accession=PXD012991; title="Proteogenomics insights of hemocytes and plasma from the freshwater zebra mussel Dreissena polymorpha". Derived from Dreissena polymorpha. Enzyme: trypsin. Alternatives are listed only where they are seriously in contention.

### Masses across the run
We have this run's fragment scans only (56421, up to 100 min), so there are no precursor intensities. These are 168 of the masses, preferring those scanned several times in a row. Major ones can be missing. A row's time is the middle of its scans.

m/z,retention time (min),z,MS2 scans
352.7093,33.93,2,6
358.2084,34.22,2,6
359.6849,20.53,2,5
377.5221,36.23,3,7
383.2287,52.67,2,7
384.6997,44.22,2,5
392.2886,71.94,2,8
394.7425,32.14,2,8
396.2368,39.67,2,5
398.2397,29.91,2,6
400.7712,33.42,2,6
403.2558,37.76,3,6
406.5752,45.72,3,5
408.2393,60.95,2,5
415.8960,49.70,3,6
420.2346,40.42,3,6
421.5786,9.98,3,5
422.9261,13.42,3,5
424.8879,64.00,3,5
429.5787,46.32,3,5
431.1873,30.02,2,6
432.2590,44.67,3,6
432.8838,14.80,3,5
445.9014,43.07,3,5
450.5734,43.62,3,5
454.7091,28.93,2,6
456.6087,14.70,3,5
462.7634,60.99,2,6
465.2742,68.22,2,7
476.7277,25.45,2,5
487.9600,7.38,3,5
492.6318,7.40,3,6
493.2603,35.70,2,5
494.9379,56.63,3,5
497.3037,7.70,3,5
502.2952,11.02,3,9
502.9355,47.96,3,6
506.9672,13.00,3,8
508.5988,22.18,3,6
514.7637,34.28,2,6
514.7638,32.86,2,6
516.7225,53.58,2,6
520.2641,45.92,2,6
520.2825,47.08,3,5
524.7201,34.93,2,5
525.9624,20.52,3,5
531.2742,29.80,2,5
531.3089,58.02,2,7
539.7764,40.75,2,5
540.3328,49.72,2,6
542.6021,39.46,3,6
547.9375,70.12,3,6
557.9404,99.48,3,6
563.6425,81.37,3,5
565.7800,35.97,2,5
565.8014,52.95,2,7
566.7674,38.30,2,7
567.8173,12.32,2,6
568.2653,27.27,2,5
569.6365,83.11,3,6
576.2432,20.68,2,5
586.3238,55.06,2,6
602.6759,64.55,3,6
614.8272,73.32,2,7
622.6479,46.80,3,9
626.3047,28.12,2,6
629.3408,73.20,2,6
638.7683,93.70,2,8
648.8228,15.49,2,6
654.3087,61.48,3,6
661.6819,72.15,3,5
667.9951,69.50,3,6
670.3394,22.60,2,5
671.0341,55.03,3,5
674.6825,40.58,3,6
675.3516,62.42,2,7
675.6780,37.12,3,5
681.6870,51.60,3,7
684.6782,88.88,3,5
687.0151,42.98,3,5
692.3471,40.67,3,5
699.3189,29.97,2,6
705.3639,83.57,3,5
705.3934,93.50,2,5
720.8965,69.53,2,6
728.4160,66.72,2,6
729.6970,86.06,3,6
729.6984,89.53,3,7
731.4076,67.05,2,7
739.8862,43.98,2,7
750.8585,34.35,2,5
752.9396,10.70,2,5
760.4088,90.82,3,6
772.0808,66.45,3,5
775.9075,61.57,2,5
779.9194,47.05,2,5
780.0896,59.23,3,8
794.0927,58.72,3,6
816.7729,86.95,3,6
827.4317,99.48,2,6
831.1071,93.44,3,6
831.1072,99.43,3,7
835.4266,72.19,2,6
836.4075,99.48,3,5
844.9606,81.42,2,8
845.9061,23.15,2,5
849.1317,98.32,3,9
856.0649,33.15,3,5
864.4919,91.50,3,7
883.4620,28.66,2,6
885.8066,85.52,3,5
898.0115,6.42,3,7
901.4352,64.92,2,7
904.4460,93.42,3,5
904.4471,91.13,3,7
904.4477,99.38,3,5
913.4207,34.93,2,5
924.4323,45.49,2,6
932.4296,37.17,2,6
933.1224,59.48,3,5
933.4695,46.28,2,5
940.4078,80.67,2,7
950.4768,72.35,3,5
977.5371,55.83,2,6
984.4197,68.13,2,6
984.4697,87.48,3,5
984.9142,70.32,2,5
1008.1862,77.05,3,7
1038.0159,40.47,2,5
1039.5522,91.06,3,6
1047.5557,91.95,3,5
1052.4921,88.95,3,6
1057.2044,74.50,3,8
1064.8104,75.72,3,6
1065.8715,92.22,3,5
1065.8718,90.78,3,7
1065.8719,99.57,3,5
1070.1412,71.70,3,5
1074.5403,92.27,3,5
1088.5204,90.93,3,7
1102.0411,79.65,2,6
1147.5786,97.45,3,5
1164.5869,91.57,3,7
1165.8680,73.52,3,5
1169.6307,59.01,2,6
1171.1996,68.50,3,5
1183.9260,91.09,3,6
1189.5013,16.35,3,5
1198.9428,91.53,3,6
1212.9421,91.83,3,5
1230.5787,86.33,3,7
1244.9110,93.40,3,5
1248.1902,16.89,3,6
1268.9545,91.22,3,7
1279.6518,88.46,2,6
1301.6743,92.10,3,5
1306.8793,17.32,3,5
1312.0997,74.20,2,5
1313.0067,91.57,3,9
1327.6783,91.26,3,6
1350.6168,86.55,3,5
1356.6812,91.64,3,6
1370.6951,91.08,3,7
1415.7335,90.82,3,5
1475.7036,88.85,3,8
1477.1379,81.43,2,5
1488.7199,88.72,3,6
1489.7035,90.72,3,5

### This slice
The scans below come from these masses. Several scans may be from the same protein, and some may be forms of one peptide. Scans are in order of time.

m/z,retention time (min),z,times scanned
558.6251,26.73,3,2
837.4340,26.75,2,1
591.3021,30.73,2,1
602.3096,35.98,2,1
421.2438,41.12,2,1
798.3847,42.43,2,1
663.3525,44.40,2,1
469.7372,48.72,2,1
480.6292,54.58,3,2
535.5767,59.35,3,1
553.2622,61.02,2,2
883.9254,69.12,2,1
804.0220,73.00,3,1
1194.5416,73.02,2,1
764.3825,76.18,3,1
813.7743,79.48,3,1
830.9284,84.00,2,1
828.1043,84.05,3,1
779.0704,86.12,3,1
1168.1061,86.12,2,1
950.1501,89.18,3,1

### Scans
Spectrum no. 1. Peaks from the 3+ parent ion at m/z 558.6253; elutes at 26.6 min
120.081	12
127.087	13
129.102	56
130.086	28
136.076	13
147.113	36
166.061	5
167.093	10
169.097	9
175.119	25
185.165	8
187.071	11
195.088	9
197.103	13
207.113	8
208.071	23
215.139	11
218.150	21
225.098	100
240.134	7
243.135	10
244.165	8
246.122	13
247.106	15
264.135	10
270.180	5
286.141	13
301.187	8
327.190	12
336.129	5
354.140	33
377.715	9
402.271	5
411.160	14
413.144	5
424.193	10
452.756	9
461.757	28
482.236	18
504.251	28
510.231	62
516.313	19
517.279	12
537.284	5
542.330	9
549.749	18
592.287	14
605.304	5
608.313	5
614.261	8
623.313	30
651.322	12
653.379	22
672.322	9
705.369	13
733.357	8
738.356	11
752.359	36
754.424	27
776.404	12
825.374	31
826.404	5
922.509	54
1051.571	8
Matched peaks: 147.113 [y1], 218.150 [y2], 402.271 [y4], 516.313 [y5], 653.379 [y6], 327.190 [y6(2+)], 754.424 [y7], 377.715 [y7(2+)], 922.509 [y9], 461.757 [y9(2+)], 225.098 [b2], 354.140 [b3], 411.160 [b4], 510.231 [b5], 623.313 [b6], 752.359 [b7], 672.322 [b13(2+)], 129.102 [y1-H2O], 130.086 [y1-NH3], 452.756 [y9-H2O(2+)], 517.279 [y10-H2O(2+)], 336.129 [b3-H2O], 605.304 [b6-H2O], 197.103 [a2], 482.236 [a5], 169.097 [internal-PA], 187.071 [internal-EG], 215.139 [internal-IE-CO], 243.135 [internal-IE], 270.180 [internal-GVI], 286.141 [internal-EGV], 424.193 [internal-ATHN], 592.287 [internal-PATHNA]
Match: SHEGVIEPATHNALAK
Confidence: high, 99%

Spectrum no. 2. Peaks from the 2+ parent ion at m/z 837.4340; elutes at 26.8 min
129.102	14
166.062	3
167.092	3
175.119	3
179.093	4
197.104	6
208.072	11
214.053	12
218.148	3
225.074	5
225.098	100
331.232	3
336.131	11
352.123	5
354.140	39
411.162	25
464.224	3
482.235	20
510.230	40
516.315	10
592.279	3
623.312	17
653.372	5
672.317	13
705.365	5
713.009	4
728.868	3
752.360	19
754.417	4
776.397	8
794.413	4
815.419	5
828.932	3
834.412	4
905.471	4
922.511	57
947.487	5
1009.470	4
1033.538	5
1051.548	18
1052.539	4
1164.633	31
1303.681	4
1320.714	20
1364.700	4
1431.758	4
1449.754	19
The same neutral mass as scan 1, in a different charge state and at about the same time. Recurring here: scan 1's b6, b7, b13(2+), y2, y5, y6, y7 and y9.
Matched peaks: 218.148 [y2], 331.232 [y3], 516.315 [y5], 653.372 [y6], 754.417 [y7], 922.511 [y9], 1051.548 [y10], 1164.633 [y11], 1320.714 [y13], 1449.754 [y14], 225.098 [b2], 354.140 [b3], 411.162 [b4], 510.230 [b5], 623.312 [b6], 752.360 [b7], 672.317 [b13(2+)], 728.868 [b14(2+)], 129.102 [y1-H2O], 905.471 [y9-NH3], 1033.538 [y10-H2O], 1303.681 [y13-NH3], 1431.758 [y14-H2O], 336.131 [b3-H2O], 197.104 [a2], 482.235 [a5], 592.279 [internal-PATHNA]
Match: SHEGVIEPATHNALAK
Confidence: high, 99%

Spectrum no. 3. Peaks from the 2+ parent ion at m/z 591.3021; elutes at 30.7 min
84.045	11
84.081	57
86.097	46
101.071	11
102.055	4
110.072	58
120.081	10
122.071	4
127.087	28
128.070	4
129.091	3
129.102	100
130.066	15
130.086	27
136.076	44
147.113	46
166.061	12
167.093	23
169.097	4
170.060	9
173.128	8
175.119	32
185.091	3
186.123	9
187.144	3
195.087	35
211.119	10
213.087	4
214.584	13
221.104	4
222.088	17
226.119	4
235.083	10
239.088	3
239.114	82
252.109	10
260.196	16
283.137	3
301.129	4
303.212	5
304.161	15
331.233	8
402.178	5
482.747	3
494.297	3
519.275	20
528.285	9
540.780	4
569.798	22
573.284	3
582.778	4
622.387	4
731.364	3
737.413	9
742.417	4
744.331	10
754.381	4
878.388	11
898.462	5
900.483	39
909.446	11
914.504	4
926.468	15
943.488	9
Matched peaks: 147.113 [y1], 260.196 [y2], 331.233 [y3], 494.297 [y4], 943.488 [y7], 540.780 [y8(2+)], 239.114 [b2], 402.178 [b3], 129.102 [y1-H2O], 130.086 [y1-NH3], 926.468 [y7-NH3], 221.104 [b2-H2O], 211.119 [a2], 84.081 [Imm-K-NH3], 86.097 [Imm-L/I], 110.072 [Imm-H], 136.076 [Imm-Y]
Match: THYDK[Carbamyl]YALK
Confidence: fairly high, 85%
Could also be: other, very low, 15%

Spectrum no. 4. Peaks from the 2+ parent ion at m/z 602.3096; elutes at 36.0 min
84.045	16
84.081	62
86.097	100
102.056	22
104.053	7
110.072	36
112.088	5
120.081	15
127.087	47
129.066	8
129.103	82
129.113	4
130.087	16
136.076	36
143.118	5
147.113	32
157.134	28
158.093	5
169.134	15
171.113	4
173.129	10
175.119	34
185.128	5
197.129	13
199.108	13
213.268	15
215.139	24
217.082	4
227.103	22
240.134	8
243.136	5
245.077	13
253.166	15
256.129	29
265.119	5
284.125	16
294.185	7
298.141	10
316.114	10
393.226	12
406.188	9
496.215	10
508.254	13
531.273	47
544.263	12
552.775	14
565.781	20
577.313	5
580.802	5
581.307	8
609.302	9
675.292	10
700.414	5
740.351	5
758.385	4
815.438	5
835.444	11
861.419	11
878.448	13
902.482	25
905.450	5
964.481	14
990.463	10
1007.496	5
Matched peaks: 175.119 [y1], 393.226 [y3], 508.254 [y4], 878.448 [y7], 1007.496 [y8], 552.775 [y9(2+)], 197.129 [b2], 158.093 [y1-NH3], 861.419 [y7-NH3], 990.463 [y8-NH3], 544.263 [y9-NH3(2+)], 169.134 [a2], 84.045 [Imm-E-H2O], 102.056 [Imm-E], 112.088 [Imm-R-NH3], 120.081 [Imm-F], 129.113 [Imm-R]
Match: VPEAQK[Carbamyl]DAFR
Confidence: medium, 80%
Could also be: other, very low, 20%

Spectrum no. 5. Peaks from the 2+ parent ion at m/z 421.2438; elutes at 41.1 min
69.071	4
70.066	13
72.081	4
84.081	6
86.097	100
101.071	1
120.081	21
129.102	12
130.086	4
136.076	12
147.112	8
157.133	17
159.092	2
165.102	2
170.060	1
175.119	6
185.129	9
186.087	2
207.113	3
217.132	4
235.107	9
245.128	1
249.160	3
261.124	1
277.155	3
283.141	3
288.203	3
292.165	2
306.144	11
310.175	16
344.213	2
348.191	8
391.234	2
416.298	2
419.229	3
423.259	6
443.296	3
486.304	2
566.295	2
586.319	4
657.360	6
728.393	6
Matched peaks: 147.112 [y1], 310.175 [y2], 423.259 [y3], 586.319 [y4], 657.360 [y5], 728.393 [y6], 185.129 [b2], 419.229 [b4], 129.102 [y1-H2O], 130.086 [y1-NH3], 292.165 [y2-H2O], 157.133 [a2], 391.234 [a4], 207.113 [internal-AY-CO], 235.107 [internal-AY], 249.160 [internal-YL-CO], 277.155 [internal-YL], 306.144 [internal-AAY], 348.191 [internal-AYL], 84.081 [Imm-K-NH3], 86.097 [Imm-L/I], 136.076 [Imm-Y]
Match: IAAYLYK
Confidence: high, 99%

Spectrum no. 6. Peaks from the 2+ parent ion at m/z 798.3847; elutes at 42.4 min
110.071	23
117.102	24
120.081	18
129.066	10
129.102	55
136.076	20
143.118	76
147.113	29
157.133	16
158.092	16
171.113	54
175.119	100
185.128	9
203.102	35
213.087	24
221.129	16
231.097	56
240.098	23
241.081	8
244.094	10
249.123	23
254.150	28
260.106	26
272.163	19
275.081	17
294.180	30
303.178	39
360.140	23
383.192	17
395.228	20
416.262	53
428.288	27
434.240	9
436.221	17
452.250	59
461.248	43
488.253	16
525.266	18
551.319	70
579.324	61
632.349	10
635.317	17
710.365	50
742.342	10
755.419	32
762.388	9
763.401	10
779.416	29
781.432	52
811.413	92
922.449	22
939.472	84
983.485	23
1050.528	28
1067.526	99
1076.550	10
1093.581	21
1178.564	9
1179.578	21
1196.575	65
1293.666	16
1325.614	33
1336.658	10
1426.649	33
Matched peaks: 175.119 [y1], 461.248 [y4], 632.349 [y5], 779.416 [y6], 1093.581 [y9], 1336.658 [y11], 260.106 [b2], 158.092 [y1-NH3], 762.388 [y6-NH3], 1076.550 [y9-NH3], 120.081 [Imm-F]
Match: VC[Carbamidomethyl]NENSLFK[Carbamyl]SQAR
Confidence: low, 40%
Could also be: other, low, 60%

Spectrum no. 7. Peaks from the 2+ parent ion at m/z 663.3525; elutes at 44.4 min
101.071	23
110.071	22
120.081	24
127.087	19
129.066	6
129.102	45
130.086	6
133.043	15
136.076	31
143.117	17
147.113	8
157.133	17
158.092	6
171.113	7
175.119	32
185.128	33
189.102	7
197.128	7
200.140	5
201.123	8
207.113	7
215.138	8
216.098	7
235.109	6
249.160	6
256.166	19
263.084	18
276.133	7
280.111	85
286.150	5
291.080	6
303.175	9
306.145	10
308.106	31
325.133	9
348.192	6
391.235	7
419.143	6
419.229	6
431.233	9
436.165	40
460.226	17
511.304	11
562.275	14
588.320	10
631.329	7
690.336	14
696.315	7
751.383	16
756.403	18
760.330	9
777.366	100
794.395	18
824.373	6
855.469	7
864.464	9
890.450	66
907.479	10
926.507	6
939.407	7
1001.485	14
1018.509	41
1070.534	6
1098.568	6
Relative to scan 5, the neutral mass is about 484.22 Da heavier. Shared peaks include scan 5's b2 and b4. Moved by the same mass: scan 5's y1 to 631.329 (y5 here), y2 to 794.395 (y6 here), y3 to 907.479 (y7 here), y4 to 1070.534 (y8 here).
Matched peaks: 175.119 [y1], 460.226 [y4], 631.329 [y5], 794.395 [y6], 907.479 [y7], 1070.534 [y8], 185.128 [b2], 256.166 [b3], 419.229 [b4], 158.092 [y1-NH3], 777.366 [y6-NH3], 890.450 [y7-NH3], 157.133 [a2], 391.235 [a4], 306.145 [internal-AAY], 348.192 [internal-AYL], 136.076 [Imm-Y]
Match: IAAYLYK[Carbamyl]GNNR
Confidence: fairly high, 90%

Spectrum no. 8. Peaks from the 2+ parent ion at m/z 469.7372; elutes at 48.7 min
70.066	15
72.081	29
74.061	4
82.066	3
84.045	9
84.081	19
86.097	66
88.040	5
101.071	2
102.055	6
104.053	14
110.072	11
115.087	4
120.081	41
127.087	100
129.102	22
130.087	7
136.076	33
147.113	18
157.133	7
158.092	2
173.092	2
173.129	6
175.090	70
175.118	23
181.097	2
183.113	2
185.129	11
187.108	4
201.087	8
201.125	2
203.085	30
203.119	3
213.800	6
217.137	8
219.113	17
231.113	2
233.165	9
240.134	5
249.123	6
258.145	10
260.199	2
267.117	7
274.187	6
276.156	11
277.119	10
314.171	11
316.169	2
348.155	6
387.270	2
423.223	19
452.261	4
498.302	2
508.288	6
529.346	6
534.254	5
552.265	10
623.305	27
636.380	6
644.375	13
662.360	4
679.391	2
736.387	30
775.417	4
Matched peaks: 147.113 [y1], 276.156 [y2], 423.223 [y3], 552.265 [y4], 623.305 [y5], 736.387 [y6], 203.085 [b2], 316.169 [b3], 129.102 [y1-H2O], 130.087 [y1-NH3], 258.145 [y2-H2O], 534.254 [y4-H2O], 175.090 [a2], 157.133 [internal-LA-CO], 173.092 [internal-AE-CO], 185.129 [internal-LA], 201.087 [internal-AE], 249.123 [internal-EF-CO], 277.119 [internal-EF], 314.171 [internal-LAE], 348.155 [internal-AEF], 84.045 [Imm-E-H2O], 84.081 [Imm-K-NH3], 86.097 [Imm-L/I], 102.055 [Imm-E], 104.053 [Imm-M], 120.081 [Imm-F]
Match: AMLAEFEK
Confidence: high, 99%

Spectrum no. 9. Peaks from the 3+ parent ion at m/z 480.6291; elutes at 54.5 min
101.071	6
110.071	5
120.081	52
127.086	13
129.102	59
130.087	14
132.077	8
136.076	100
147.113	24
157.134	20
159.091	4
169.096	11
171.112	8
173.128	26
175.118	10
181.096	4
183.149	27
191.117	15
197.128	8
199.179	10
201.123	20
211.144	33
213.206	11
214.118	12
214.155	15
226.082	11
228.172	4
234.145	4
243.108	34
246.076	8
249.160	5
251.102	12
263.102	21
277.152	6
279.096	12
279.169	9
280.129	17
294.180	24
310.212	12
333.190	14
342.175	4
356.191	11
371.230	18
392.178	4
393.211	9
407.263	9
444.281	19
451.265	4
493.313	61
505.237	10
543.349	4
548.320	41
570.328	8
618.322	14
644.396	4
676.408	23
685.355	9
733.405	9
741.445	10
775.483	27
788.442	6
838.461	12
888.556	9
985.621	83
Matched peaks: 175.118 [y1], 451.265 [y3], 548.320 [y4], 676.408 [y5], 775.483 [y6], 888.556 [y7], 985.621 [y8], 493.313 [y8(2+)], 214.118 [b2], 342.175 [b3], 310.212 [internal-PLV], 356.191 [internal-NQI], 101.071 [Imm-Q], 136.076 [Imm-Y]
Match: VNQIPLVKPYLR
Confidence: high, 99%

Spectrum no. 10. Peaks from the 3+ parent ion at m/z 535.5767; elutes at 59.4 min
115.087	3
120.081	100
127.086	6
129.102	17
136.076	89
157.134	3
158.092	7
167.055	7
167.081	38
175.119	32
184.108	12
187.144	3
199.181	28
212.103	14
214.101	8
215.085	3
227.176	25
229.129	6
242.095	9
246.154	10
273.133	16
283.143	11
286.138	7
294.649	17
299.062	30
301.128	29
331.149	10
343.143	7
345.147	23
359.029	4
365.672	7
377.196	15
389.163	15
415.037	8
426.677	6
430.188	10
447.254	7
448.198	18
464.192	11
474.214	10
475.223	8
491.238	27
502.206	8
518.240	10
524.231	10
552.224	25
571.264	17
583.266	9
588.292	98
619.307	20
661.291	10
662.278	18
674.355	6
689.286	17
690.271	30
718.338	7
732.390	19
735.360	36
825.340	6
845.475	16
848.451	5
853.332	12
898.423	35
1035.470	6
Matched peaks: 175.119 [y1], 246.154 [y2], 377.196 [y3], 491.238 [y4], 588.292 [y5], 294.649 [y5(2+)], 735.360 [y6], 898.423 [y7], 1035.470 [y8], 518.240 [y8(2+)], 158.092 [y1-NH3], 229.129 [y2-NH3], 474.214 [y4-NH3], 571.264 [y5-NH3], 286.138 [y5-NH3(2+)], 718.338 [y6-NH3], 242.095 [b2-H2O], 389.163 [b3-H2O], 552.224 [b4-H2O], 689.286 [b5-H2O], 690.271 [b5-NH3], 345.147 [b5-H2O(2+)], 853.332 [b6-NH3], 426.677 [b6-H2O(2+)], 184.108 [internal-PN-CO], 212.103 [internal-PN], 273.133 [internal-YH-CO], 301.128 [internal-YH], 343.143 [internal-PNM], 448.198 [internal-FYH], 464.192 [internal-YHY], 120.081 [Imm-F], 136.076 [Imm-Y]
Match: QMFYHYFPNMAR
Confidence: high, 99%

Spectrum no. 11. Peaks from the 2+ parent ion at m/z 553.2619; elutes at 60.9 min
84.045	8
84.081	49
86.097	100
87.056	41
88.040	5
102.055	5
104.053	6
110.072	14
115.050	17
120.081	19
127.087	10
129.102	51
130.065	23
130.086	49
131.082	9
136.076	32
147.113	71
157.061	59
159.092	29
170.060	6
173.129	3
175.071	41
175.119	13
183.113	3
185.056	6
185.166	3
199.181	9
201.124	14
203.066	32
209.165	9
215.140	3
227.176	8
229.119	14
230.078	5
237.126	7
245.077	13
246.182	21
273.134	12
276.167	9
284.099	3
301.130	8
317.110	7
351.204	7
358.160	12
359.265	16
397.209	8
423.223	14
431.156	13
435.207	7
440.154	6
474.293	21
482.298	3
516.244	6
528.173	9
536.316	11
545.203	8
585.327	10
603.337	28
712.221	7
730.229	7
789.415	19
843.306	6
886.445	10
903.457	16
Matched peaks: 147.113 [y1], 246.182 [y2], 359.265 [y3], 474.293 [y4], 603.337 [y5], 789.415 [y6], 903.457 [y7], 203.066 [b2], 317.110 [b3], 129.102 [y1-H2O], 130.086 [y1-NH3], 585.327 [y5-H2O], 185.056 [b2-H2O], 730.229 [b6-NH3], 175.071 [a2], 201.124 [internal-DL-CO], 229.119 [internal-DL], 230.078 [internal-DN], 245.077 [internal-ED], 273.134 [internal-NW-CO], 301.130 [internal-NW], 358.160 [internal-EDL], 431.156 [internal-WED], 545.203 [internal-DNWE], 84.045 [Imm-E-H2O], 84.081 [Imm-K-NH3], 86.097 [Imm-L/I], 87.056 [Imm-N], 88.040 [Imm-D], 102.055 [Imm-E], 159.092 [Imm-W]
Match: SDNWEDLVK
Confidence: high, 99%

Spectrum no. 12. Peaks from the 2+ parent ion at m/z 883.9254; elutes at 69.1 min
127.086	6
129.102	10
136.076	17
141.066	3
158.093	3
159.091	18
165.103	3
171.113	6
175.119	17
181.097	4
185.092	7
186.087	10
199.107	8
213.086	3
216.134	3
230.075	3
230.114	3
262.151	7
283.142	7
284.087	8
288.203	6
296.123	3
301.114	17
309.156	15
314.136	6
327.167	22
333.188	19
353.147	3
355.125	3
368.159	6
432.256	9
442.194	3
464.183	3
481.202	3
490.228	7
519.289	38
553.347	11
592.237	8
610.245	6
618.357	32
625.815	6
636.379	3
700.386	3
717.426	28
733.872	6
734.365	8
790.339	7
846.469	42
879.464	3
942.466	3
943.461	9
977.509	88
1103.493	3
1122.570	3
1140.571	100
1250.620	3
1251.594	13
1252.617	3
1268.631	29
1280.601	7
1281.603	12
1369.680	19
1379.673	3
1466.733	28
Matched peaks: 175.119 [y1], 262.151 [y2], 333.188 [y3], 432.256 [y4], 519.289 [y5], 618.357 [y6], 717.426 [y7], 846.469 [y8], 977.509 [y9], 1140.571 [y10], 1268.631 [y11], 1369.680 [y12], 1466.733 [y13], 733.872 [y13(2+)], 186.087 [b2], 301.114 [b3], 790.339 [b7], 1122.570 [y10-H2O], 1250.620 [y11-H2O], 1251.594 [y11-NH3], 625.815 [y11-H2O(2+)], 284.087 [b3-NH3], 481.202 [b5-H2O], 610.245 [b6-NH3], 158.093 [a2], 171.113 [internal-VA], 181.097 [internal-PT-H2O], 185.092 [internal-DP-CO], 199.107 [internal-PT], 213.086 [internal-DP], 230.075 [internal-ND], 230.114 [internal-TQ], 296.123 [internal-DPT-H2O], 309.156 [internal-PTQ-H2O], 314.136 [internal-DPT], 327.167 [internal-PTQ], 442.194 [internal-DPTQ], 490.228 [internal-PTQY], 136.076 [Imm-Y]
Match: ANDPTQYMEVVSVASR
Confidence: high, 99%

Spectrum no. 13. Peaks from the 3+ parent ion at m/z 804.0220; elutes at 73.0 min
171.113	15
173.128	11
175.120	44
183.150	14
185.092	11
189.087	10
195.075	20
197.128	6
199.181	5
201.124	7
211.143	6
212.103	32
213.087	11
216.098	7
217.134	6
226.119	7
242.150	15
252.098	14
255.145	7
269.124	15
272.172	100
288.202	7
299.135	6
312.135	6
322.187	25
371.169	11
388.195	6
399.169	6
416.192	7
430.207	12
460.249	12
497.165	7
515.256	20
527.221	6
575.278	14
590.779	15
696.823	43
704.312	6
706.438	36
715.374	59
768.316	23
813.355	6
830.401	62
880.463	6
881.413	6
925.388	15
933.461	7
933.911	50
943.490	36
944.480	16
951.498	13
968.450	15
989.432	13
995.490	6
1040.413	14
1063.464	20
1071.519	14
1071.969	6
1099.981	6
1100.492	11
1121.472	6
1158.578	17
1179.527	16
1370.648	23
Matched peaks: 175.120 [y1], 272.172 [y2], 515.256 [y4], 715.374 [y6], 830.401 [y7], 943.490 [y8], 1158.578 [y10], 1370.648 [y12], 933.911 [y16(2+)], 1099.981 [y19(2+)], 212.103 [b2], 269.124 [b3], 416.192 [b4], 925.388 [b8], 1040.413 [b9], 255.145 [y2-NH3], 989.432 [y17-NH3(2+)], 195.075 [b2-NH3], 252.098 [b3-NH3], 399.169 [b4-NH3], 527.221 [b5-NH3], 388.195 [a4], 173.128 [internal-SL-CO], 185.092 [internal-DP-CO], 201.124 [internal-SL], 213.087 [internal-DP], 216.098 [internal-SQ], 226.119 [internal-QP], 242.150 [internal-QI], 430.207 [internal-PGFQ], 497.165 [internal-PFD[Cation:Na]D], 1100.492 [y19(2+) iso1]
Match: NPGFQPFDDPDSQIDSLNEPR with a sodium ion in place of a proton (+21.982 Da) (unlocalised)
Confidence: fairly high, 90%

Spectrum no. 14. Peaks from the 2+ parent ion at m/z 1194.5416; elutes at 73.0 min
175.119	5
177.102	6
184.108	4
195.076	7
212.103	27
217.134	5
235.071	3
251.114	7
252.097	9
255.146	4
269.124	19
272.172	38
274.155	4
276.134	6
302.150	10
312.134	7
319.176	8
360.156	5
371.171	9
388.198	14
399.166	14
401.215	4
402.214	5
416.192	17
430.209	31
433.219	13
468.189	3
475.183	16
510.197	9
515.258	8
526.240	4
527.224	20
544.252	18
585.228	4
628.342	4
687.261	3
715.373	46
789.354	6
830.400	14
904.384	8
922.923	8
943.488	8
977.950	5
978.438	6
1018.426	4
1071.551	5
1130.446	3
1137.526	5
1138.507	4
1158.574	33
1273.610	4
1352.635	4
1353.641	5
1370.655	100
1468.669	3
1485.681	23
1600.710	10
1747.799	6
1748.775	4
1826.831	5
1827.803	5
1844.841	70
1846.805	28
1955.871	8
Compared with scan 13, the neutral mass is about 21.98 Da lighter. The peaks in common include scan 13's y1, y2, y4, y6, y7, y8, y10 and y12. Moved by the same mass, divided by the ion's charge: that scan's b9 to 1018.426, y16(2+) to 922.923.
Matched peaks: 175.119 [y1], 272.172 [y2], 401.215 [y3], 515.258 [y4], 628.342 [y5], 715.373 [y6], 830.400 [y7], 943.488 [y8], 1071.551 [y9], 1158.574 [y10], 1273.610 [y11], 1370.655 [y12], 1485.681 [y13], 1600.710 [y14], 1844.841 [y16], 922.923 [y16(2+)], 1137.526 [y20(2+)], 212.103 [b2], 269.124 [b3], 416.192 [b4], 544.252 [b5], 1018.426 [b9], 255.146 [y2-NH3], 1352.635 [y12-H2O], 1353.641 [y12-NH3], 1468.669 [y13-NH3], 1826.831 [y16-H2O], 1827.803 [y16-NH3], 1955.871 [y17-NH3], 977.950 [y17-H2O(2+)], 978.438 [y17-NH3(2+)], 195.076 [b2-NH3], 251.114 [b3-H2O], 252.097 [b3-NH3], 399.166 [b4-NH3], 526.240 [b5-H2O], 527.224 [b5-NH3], 184.108 [a2], 388.198 [a4], 276.134 [internal-FQ], 302.150 [internal-PGF], 360.156 [internal-PFD], 430.209 [internal-PGFQ], 475.183 [internal-PFDD], 687.261 [internal-PFDDPD]
Match: NPGFQPFDDPDSQIDSLNEPR
Confidence: high, 99%

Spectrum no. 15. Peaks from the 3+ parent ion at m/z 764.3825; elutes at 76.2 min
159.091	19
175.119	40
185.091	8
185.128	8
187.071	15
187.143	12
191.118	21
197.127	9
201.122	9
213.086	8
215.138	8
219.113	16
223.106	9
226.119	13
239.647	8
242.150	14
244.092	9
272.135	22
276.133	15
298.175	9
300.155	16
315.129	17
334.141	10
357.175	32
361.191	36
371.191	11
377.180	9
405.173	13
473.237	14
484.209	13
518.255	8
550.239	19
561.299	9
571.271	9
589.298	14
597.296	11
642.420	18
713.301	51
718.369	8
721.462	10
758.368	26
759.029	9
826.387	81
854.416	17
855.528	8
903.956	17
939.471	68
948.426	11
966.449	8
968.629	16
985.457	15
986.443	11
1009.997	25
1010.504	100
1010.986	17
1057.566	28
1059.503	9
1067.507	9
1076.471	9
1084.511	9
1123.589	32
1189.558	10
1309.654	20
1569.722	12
Matched peaks: 175.119 [y1], 239.647 [y3(2+)], 361.191 [y5(2+)], 903.956 [y14(2+)], 1009.997 [y16(2+)], 1067.507 [y17(2+)], 272.135 [b2], 484.209 [b4], 597.296 [b5], 854.416 [b7], 985.457 [b8], 1084.511 [b9], 1569.722 [b13], 948.426 [y7-NH3], 1076.471 [y8-NH3], 1189.558 [y9-NH3], 758.368 [precursor-NH3(3+)], 371.191 [internal-LQE], 159.091 [Imm-W], 1010.504 [y16(2+) iso1]
Match: RDPDLWAMVLQEDNEFRR at M+1
Confidence: fairly high, 90%

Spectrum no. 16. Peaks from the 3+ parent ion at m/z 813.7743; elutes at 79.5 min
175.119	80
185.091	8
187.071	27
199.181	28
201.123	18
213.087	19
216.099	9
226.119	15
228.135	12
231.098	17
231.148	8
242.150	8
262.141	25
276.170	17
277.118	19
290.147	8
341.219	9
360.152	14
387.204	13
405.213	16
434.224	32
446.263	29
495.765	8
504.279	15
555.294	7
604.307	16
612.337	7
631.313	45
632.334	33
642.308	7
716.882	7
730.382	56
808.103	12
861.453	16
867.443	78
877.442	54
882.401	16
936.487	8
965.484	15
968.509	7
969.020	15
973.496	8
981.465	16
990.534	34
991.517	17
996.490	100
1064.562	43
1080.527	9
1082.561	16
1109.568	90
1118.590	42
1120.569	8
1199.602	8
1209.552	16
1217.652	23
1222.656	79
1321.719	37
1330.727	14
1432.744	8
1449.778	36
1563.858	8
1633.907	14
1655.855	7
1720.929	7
Matched peaks: 175.119 [y1], 290.147 [y2], 631.313 [y5], 730.382 [y6], 867.443 [y7], 434.224 [y7(2+)], 996.490 [y8], 1109.568 [y9], 555.294 [y9(2+)], 1222.656 [y10], 1321.719 [y11], 1449.778 [y12], 1633.907 [y14], 1720.929 [y15], 968.509 [y17(2+)], 1082.561 [y19(2+)], 276.170 [b2], 405.213 [b3], 504.279 [b4], 877.442 [b8], 990.534 [b9], 495.765 [b9(2+)], 1118.590 [b10], 1217.652 [b11], 1330.727 [b12], 1432.744 [y12-NH3], 716.882 [y12-NH3(2+)], 387.204 [b3-H2O], 973.496 [b9-NH3], 808.103 [precursor-NH3(3+)], 216.099 [internal-NT], 228.135 [internal-QV], 242.150 [internal-IQ], 277.118 [internal-FE], 341.219 [internal-IQV]
Match: KFEVNTSAIQVLIEHVNNLDR
Confidence: high, 99%

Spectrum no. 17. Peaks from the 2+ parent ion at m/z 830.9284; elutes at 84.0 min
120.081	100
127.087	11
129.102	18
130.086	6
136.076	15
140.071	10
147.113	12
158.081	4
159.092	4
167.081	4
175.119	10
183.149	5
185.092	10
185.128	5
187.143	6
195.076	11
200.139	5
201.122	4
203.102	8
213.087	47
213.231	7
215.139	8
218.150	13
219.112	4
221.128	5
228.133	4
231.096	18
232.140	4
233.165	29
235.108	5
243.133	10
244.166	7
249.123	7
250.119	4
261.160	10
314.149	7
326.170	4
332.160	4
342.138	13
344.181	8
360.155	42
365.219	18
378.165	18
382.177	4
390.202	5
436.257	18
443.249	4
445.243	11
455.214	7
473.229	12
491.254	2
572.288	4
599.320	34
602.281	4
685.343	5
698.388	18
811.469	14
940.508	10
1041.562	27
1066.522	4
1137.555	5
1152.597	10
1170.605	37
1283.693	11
Matched peaks: 147.113 [y1], 218.150 [y2], 365.219 [y3], 436.257 [y4], 599.320 [y5], 698.388 [y6], 811.469 [y7], 940.508 [y8], 1041.562 [y9], 1170.605 [y10], 1283.693 [y11], 231.096 [b2], 378.165 [b3], 491.254 [b4], 129.102 [y1-H2O], 130.086 [y1-NH3], 200.139 [y2-H2O], 201.122 [y2-NH3], 1152.597 [y10-H2O], 213.087 [b2-H2O], 360.155 [b3-H2O], 602.281 [b5-H2O], 203.102 [a2], 215.139 [internal-IE-CO], 219.112 [internal-AF], 221.128 [internal-TF-CO], 233.165 [internal-FI-CO], 235.108 [internal-YA], 243.133 [internal-IE], 249.123 [internal-TF], 261.160 [internal-FI], 326.170 [internal-IET-H2O], 344.181 [internal-IET], 382.177 [internal-YAF], 390.202 [internal-FIE], 443.249 [internal-TELV], 120.081 [Imm-F], 136.076 [Imm-Y]
Match: ETFIETELVYAFAK
Confidence: high, 99%

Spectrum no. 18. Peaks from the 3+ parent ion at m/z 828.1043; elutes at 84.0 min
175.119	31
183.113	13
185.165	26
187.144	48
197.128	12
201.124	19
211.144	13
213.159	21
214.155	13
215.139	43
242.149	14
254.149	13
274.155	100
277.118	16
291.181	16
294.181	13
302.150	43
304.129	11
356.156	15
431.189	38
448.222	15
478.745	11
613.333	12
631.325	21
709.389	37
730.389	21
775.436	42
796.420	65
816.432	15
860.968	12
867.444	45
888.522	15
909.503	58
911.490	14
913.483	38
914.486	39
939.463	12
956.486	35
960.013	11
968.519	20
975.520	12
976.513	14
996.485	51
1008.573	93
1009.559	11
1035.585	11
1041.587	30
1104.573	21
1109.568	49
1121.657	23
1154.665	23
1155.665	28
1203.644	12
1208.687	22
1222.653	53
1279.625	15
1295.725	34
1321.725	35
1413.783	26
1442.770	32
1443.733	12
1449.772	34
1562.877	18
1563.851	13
Relative to scan 16, the neutral mass is about 42.99 Da heavier. Shared peaks include scan 16's y6, y7, y8, y9, y10, y11, y12 and y17(2+).
Matched peaks: 175.119 [y1], 631.325 [y5], 730.389 [y6], 867.444 [y7], 996.485 [y8], 1109.568 [y9], 1222.653 [y10], 1321.725 [y11], 1449.772 [y12], 1562.877 [y13], 860.968 [y15(2+)], 911.490 [y16(2+)], 968.519 [y17(2+)], 448.222 [b3], 960.013 [y17-NH3(2+)], 302.150 [b2-NH3], 431.189 [b3-NH3], 291.181 [a2]
Match: K[Carbamyl]FEVNTSAIQVLIEHVNNLDR
Confidence: fairly high, 85%
Could also be: [Carbamyl]-KFEVNTSAIQVLIEHVNNLDR, very low, 5%
Too few site-determining ions to place the modification firmly.

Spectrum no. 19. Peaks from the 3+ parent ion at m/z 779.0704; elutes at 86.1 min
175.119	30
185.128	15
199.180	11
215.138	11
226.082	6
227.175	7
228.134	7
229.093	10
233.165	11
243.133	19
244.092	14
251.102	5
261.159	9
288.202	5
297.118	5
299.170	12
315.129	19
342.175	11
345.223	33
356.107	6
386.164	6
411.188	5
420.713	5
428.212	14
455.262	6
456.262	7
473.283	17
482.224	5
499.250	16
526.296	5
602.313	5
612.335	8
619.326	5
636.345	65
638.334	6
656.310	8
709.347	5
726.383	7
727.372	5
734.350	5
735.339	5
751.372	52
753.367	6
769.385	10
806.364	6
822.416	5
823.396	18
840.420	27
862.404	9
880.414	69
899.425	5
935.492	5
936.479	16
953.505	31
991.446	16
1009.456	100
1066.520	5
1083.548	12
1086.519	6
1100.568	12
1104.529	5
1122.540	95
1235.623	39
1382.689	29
Matched peaks: 175.119 [y1], 288.202 [y2], 345.223 [y3], 473.283 [y4], 636.345 [y5], 751.372 [y6], 880.414 [y7], 1009.456 [y8], 1122.540 [y9], 1235.623 [y10], 1382.689 [y11], 185.128 [b2], 299.170 [b3], 428.212 [b4], 499.250 [b5], 612.335 [b6], 726.383 [b7], 840.420 [b8], 953.505 [b9], 1100.568 [b10], 734.350 [y6-NH3], 862.404 [y7-H2O], 991.446 [y8-H2O], 1104.529 [y9-H2O], 411.188 [b4-NH3], 482.224 [b5-NH3], 709.347 [b7-NH3], 822.416 [b8-H2O], 823.396 [b8-NH3], 935.492 [b9-H2O], 936.479 [b9-NH3], 1083.548 [b10-NH3], 199.180 [internal-IL-CO], 215.138 [internal-LE-CO], 226.082 [internal-NE-H2O], 227.175 [internal-IL], 228.134 [internal-IN], 229.093 [internal-NN], 233.165 [internal-LF-CO], 243.133 [internal-LE], 244.092 [internal-NE], 261.159 [internal-LF], 297.118 [internal-NEA-H2O], 315.129 [internal-NEA], 342.175 [internal-LNN], 455.262 [internal-LNNL]
Match: AINEALNNLFILEEDYQGLR
Confidence: high, 99%

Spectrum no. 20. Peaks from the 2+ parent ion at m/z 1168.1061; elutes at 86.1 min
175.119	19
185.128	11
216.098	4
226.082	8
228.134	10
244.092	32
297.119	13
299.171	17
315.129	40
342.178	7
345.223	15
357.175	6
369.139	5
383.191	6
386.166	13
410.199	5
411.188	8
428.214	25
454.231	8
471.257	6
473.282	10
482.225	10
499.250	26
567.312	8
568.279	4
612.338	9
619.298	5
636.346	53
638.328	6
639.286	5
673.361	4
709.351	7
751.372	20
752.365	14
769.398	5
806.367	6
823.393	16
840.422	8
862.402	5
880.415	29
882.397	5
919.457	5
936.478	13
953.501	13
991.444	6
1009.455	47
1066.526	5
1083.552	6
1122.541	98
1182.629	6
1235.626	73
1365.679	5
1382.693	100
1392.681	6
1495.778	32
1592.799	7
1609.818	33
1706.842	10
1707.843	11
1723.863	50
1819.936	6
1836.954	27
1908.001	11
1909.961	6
The same neutral mass as scan 19, at another charge and at about the same time. The peaks in common include scan 19's y4, y5, y6, y7, y8, y9, y10 and y11.
Matched peaks: 175.119 [y1], 345.223 [y3], 473.282 [y4], 636.346 [y5], 751.372 [y6], 880.415 [y7], 1009.455 [y8], 1122.541 [y9], 1235.626 [y10], 1382.693 [y11], 1495.778 [y12], 1609.818 [y13], 1723.863 [y14], 1836.954 [y15], 185.128 [b2], 299.171 [b3], 428.214 [b4], 499.250 [b5], 612.338 [b6], 840.422 [b8], 953.501 [b9], 862.402 [y7-H2O], 991.444 [y8-H2O], 1365.679 [y11-NH3], 1592.799 [y13-NH3], 1706.842 [y14-NH3], 1819.936 [y15-NH3], 410.199 [b4-H2O], 411.188 [b4-NH3], 482.225 [b5-NH3], 709.351 [b7-NH3], 823.393 [b8-NH3], 936.478 [b9-NH3], 1083.552 [b10-NH3], 471.257 [a5], 216.098 [internal-NE-CO], 226.082 [internal-NE-H2O], 228.134 [internal-IN], 244.092 [internal-NE], 297.119 [internal-NEA-H2O], 315.129 [internal-NEA], 342.178 [internal-LNN], 357.175 [internal-INE], 1707.843 [y14-NH3 iso1]
Match: AINEALNNLFILEEDYQGLR
Confidence: high, 99%

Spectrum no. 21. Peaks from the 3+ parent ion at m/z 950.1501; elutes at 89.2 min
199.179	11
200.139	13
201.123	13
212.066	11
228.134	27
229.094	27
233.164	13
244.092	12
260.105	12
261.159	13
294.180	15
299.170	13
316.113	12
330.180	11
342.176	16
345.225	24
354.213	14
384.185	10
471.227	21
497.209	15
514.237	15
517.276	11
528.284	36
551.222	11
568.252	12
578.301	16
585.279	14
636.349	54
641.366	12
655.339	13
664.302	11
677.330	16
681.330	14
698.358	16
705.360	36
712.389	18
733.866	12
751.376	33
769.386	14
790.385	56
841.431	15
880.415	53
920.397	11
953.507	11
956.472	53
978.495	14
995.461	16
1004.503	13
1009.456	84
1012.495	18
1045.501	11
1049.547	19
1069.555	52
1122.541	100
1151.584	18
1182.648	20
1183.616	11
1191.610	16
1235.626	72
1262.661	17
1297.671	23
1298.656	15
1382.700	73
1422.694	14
Relative to scan 20, the neutral mass is about 513.23 Da heavier. Shared peaks include scan 20's y3, y5, y6, y7, y8, y9, y10 and y11. Moved by the same mass: scan 20's b2 to 698.358 (b6 here), b5 to 1012.495 (b9 here).
Matched peaks: 345.225 [y3], 636.349 [y5], 751.376 [y6], 880.415 [y7], 1009.456 [y8], 1122.541 [y9], 1235.626 [y10], 1382.700 [y11], 229.094 [b2], 514.237 [b4], 585.279 [b5], 698.358 [b6], 471.227 [b8(2+)], 1012.495 [b9], 677.330 [b12(2+)], 733.866 [b13(2+)], 1049.547 [b18(2+)], 212.066 [b2-NH3], 497.209 [b4-NH3], 568.252 [b5-NH3], 681.330 [b6-NH3], 995.461 [b9-NH3], 200.139 [internal-IN-CO], 228.134 [internal-IN], 233.164 [internal-LF-CO], 244.092 [internal-NE], 261.159 [internal-LF], 299.170 [internal-AIN], 342.176 [internal-LNN]
Match: NNNK[Carbamyl]AINEALNNLFILEEDYQGLR
Confidence: fairly high, 90%

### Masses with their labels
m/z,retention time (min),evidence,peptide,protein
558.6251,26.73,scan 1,SHEGVIEPATHNALAK,Clathrin heavy chain (A0A9D4N2J7)
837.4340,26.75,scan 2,SHEGVIEPATHNALAK,Clathrin heavy chain (A0A9D4N2J7)
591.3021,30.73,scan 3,THYDK[Carbamyl]YALK,"ATP synthase subunit d, mitochondrial (A0A9D4LQS5)"
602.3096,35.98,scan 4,VPEAQK[Carbamyl]DAFR (uncertain),"ATP synthase subunit d, mitochondrial (A0A9D4LQS5), if the peptide is right"
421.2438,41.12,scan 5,IAAYLYK,Clathrin heavy chain (A0A9D4N2J7)
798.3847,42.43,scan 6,VC[Carbamidomethyl]NENSLFK[Carbamyl]SQAR (only a guess),"Clathrin heavy chain (A0A9D4N2J7), if the peptide is right"
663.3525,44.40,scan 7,IAAYLYK[Carbamyl]GNNR,Clathrin heavy chain (A0A9D4N2J7)
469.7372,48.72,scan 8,AMLAEFEK,"ATP synthase subunit d, mitochondrial (A0A9D4LQS5)"
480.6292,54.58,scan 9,VNQIPLVKPYLR,Clathrin heavy chain (A0A9D4N2J7)
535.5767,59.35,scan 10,QMFYHYFPNMAR,"ATP synthase subunit d, mitochondrial (A0A9D4LQS5)"
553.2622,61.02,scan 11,SDNWEDLVK,Clathrin heavy chain (A0A9D4N2J7)
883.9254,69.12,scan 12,ANDPTQYMEVVSVASR,Clathrin heavy chain (A0A9D4N2J7)
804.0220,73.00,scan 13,NPGFQPFDDPDSQIDSLNEPR + a sodium ion in place of a proton (+21.982 Da) (site open),"ATP synthase subunit d, mitochondrial (A0A9D4LQS5)"
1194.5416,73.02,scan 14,NPGFQPFDDPDSQIDSLNEPR,"ATP synthase subunit d, mitochondrial (A0A9D4LQS5)"
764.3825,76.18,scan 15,RDPDLWAMVLQEDNEFRR at M+1,Clathrin heavy chain (A0A9D4N2J7)
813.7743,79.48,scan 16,KFEVNTSAIQVLIEHVNNLDR,Clathrin heavy chain (A0A9D4N2J7)
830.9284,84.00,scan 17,ETFIETELVYAFAK,Clathrin heavy chain (A0A9D4N2J7)
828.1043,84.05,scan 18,K[Carbamyl]FEVNTSAIQVLIEHVNNLDR (site uncertain),Clathrin heavy chain (A0A9D4N2J7)
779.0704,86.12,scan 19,AINEALNNLFILEEDYQGLR,Clathrin heavy chain (A0A9D4N2J7)
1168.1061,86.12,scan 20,AINEALNNLFILEEDYQGLR,Clathrin heavy chain (A0A9D4N2J7)
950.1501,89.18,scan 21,NNNK[Carbamyl]AINEALNNLFILEEDYQGLR,Clathrin heavy chain (A0A9D4N2J7)

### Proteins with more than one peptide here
- Scans 1, 2, 5, 7, 9, 11, 12, 15, 16, 17, 18, 19, 20 and 21: 11 peptides of Clathrin heavy chain (DPMN_010657, A0A9D4N2J7). These scans cover residues 168-183, 253-270, 376-396, 433-457, 468-481, 744-755, 760-783 and 812-822 of its 974 residues. Scan 6 may belong here too.
- Scans 3, 8, 10, 13 and 14: 4 peptides of ATP synthase subunit d, mitochondrial (DPMN_025155, A0A9D4LQS5). These scans cover residues 33-41, 65-72, 136-147 and 153-173 of its 224 residues. Scan 4 may belong here too.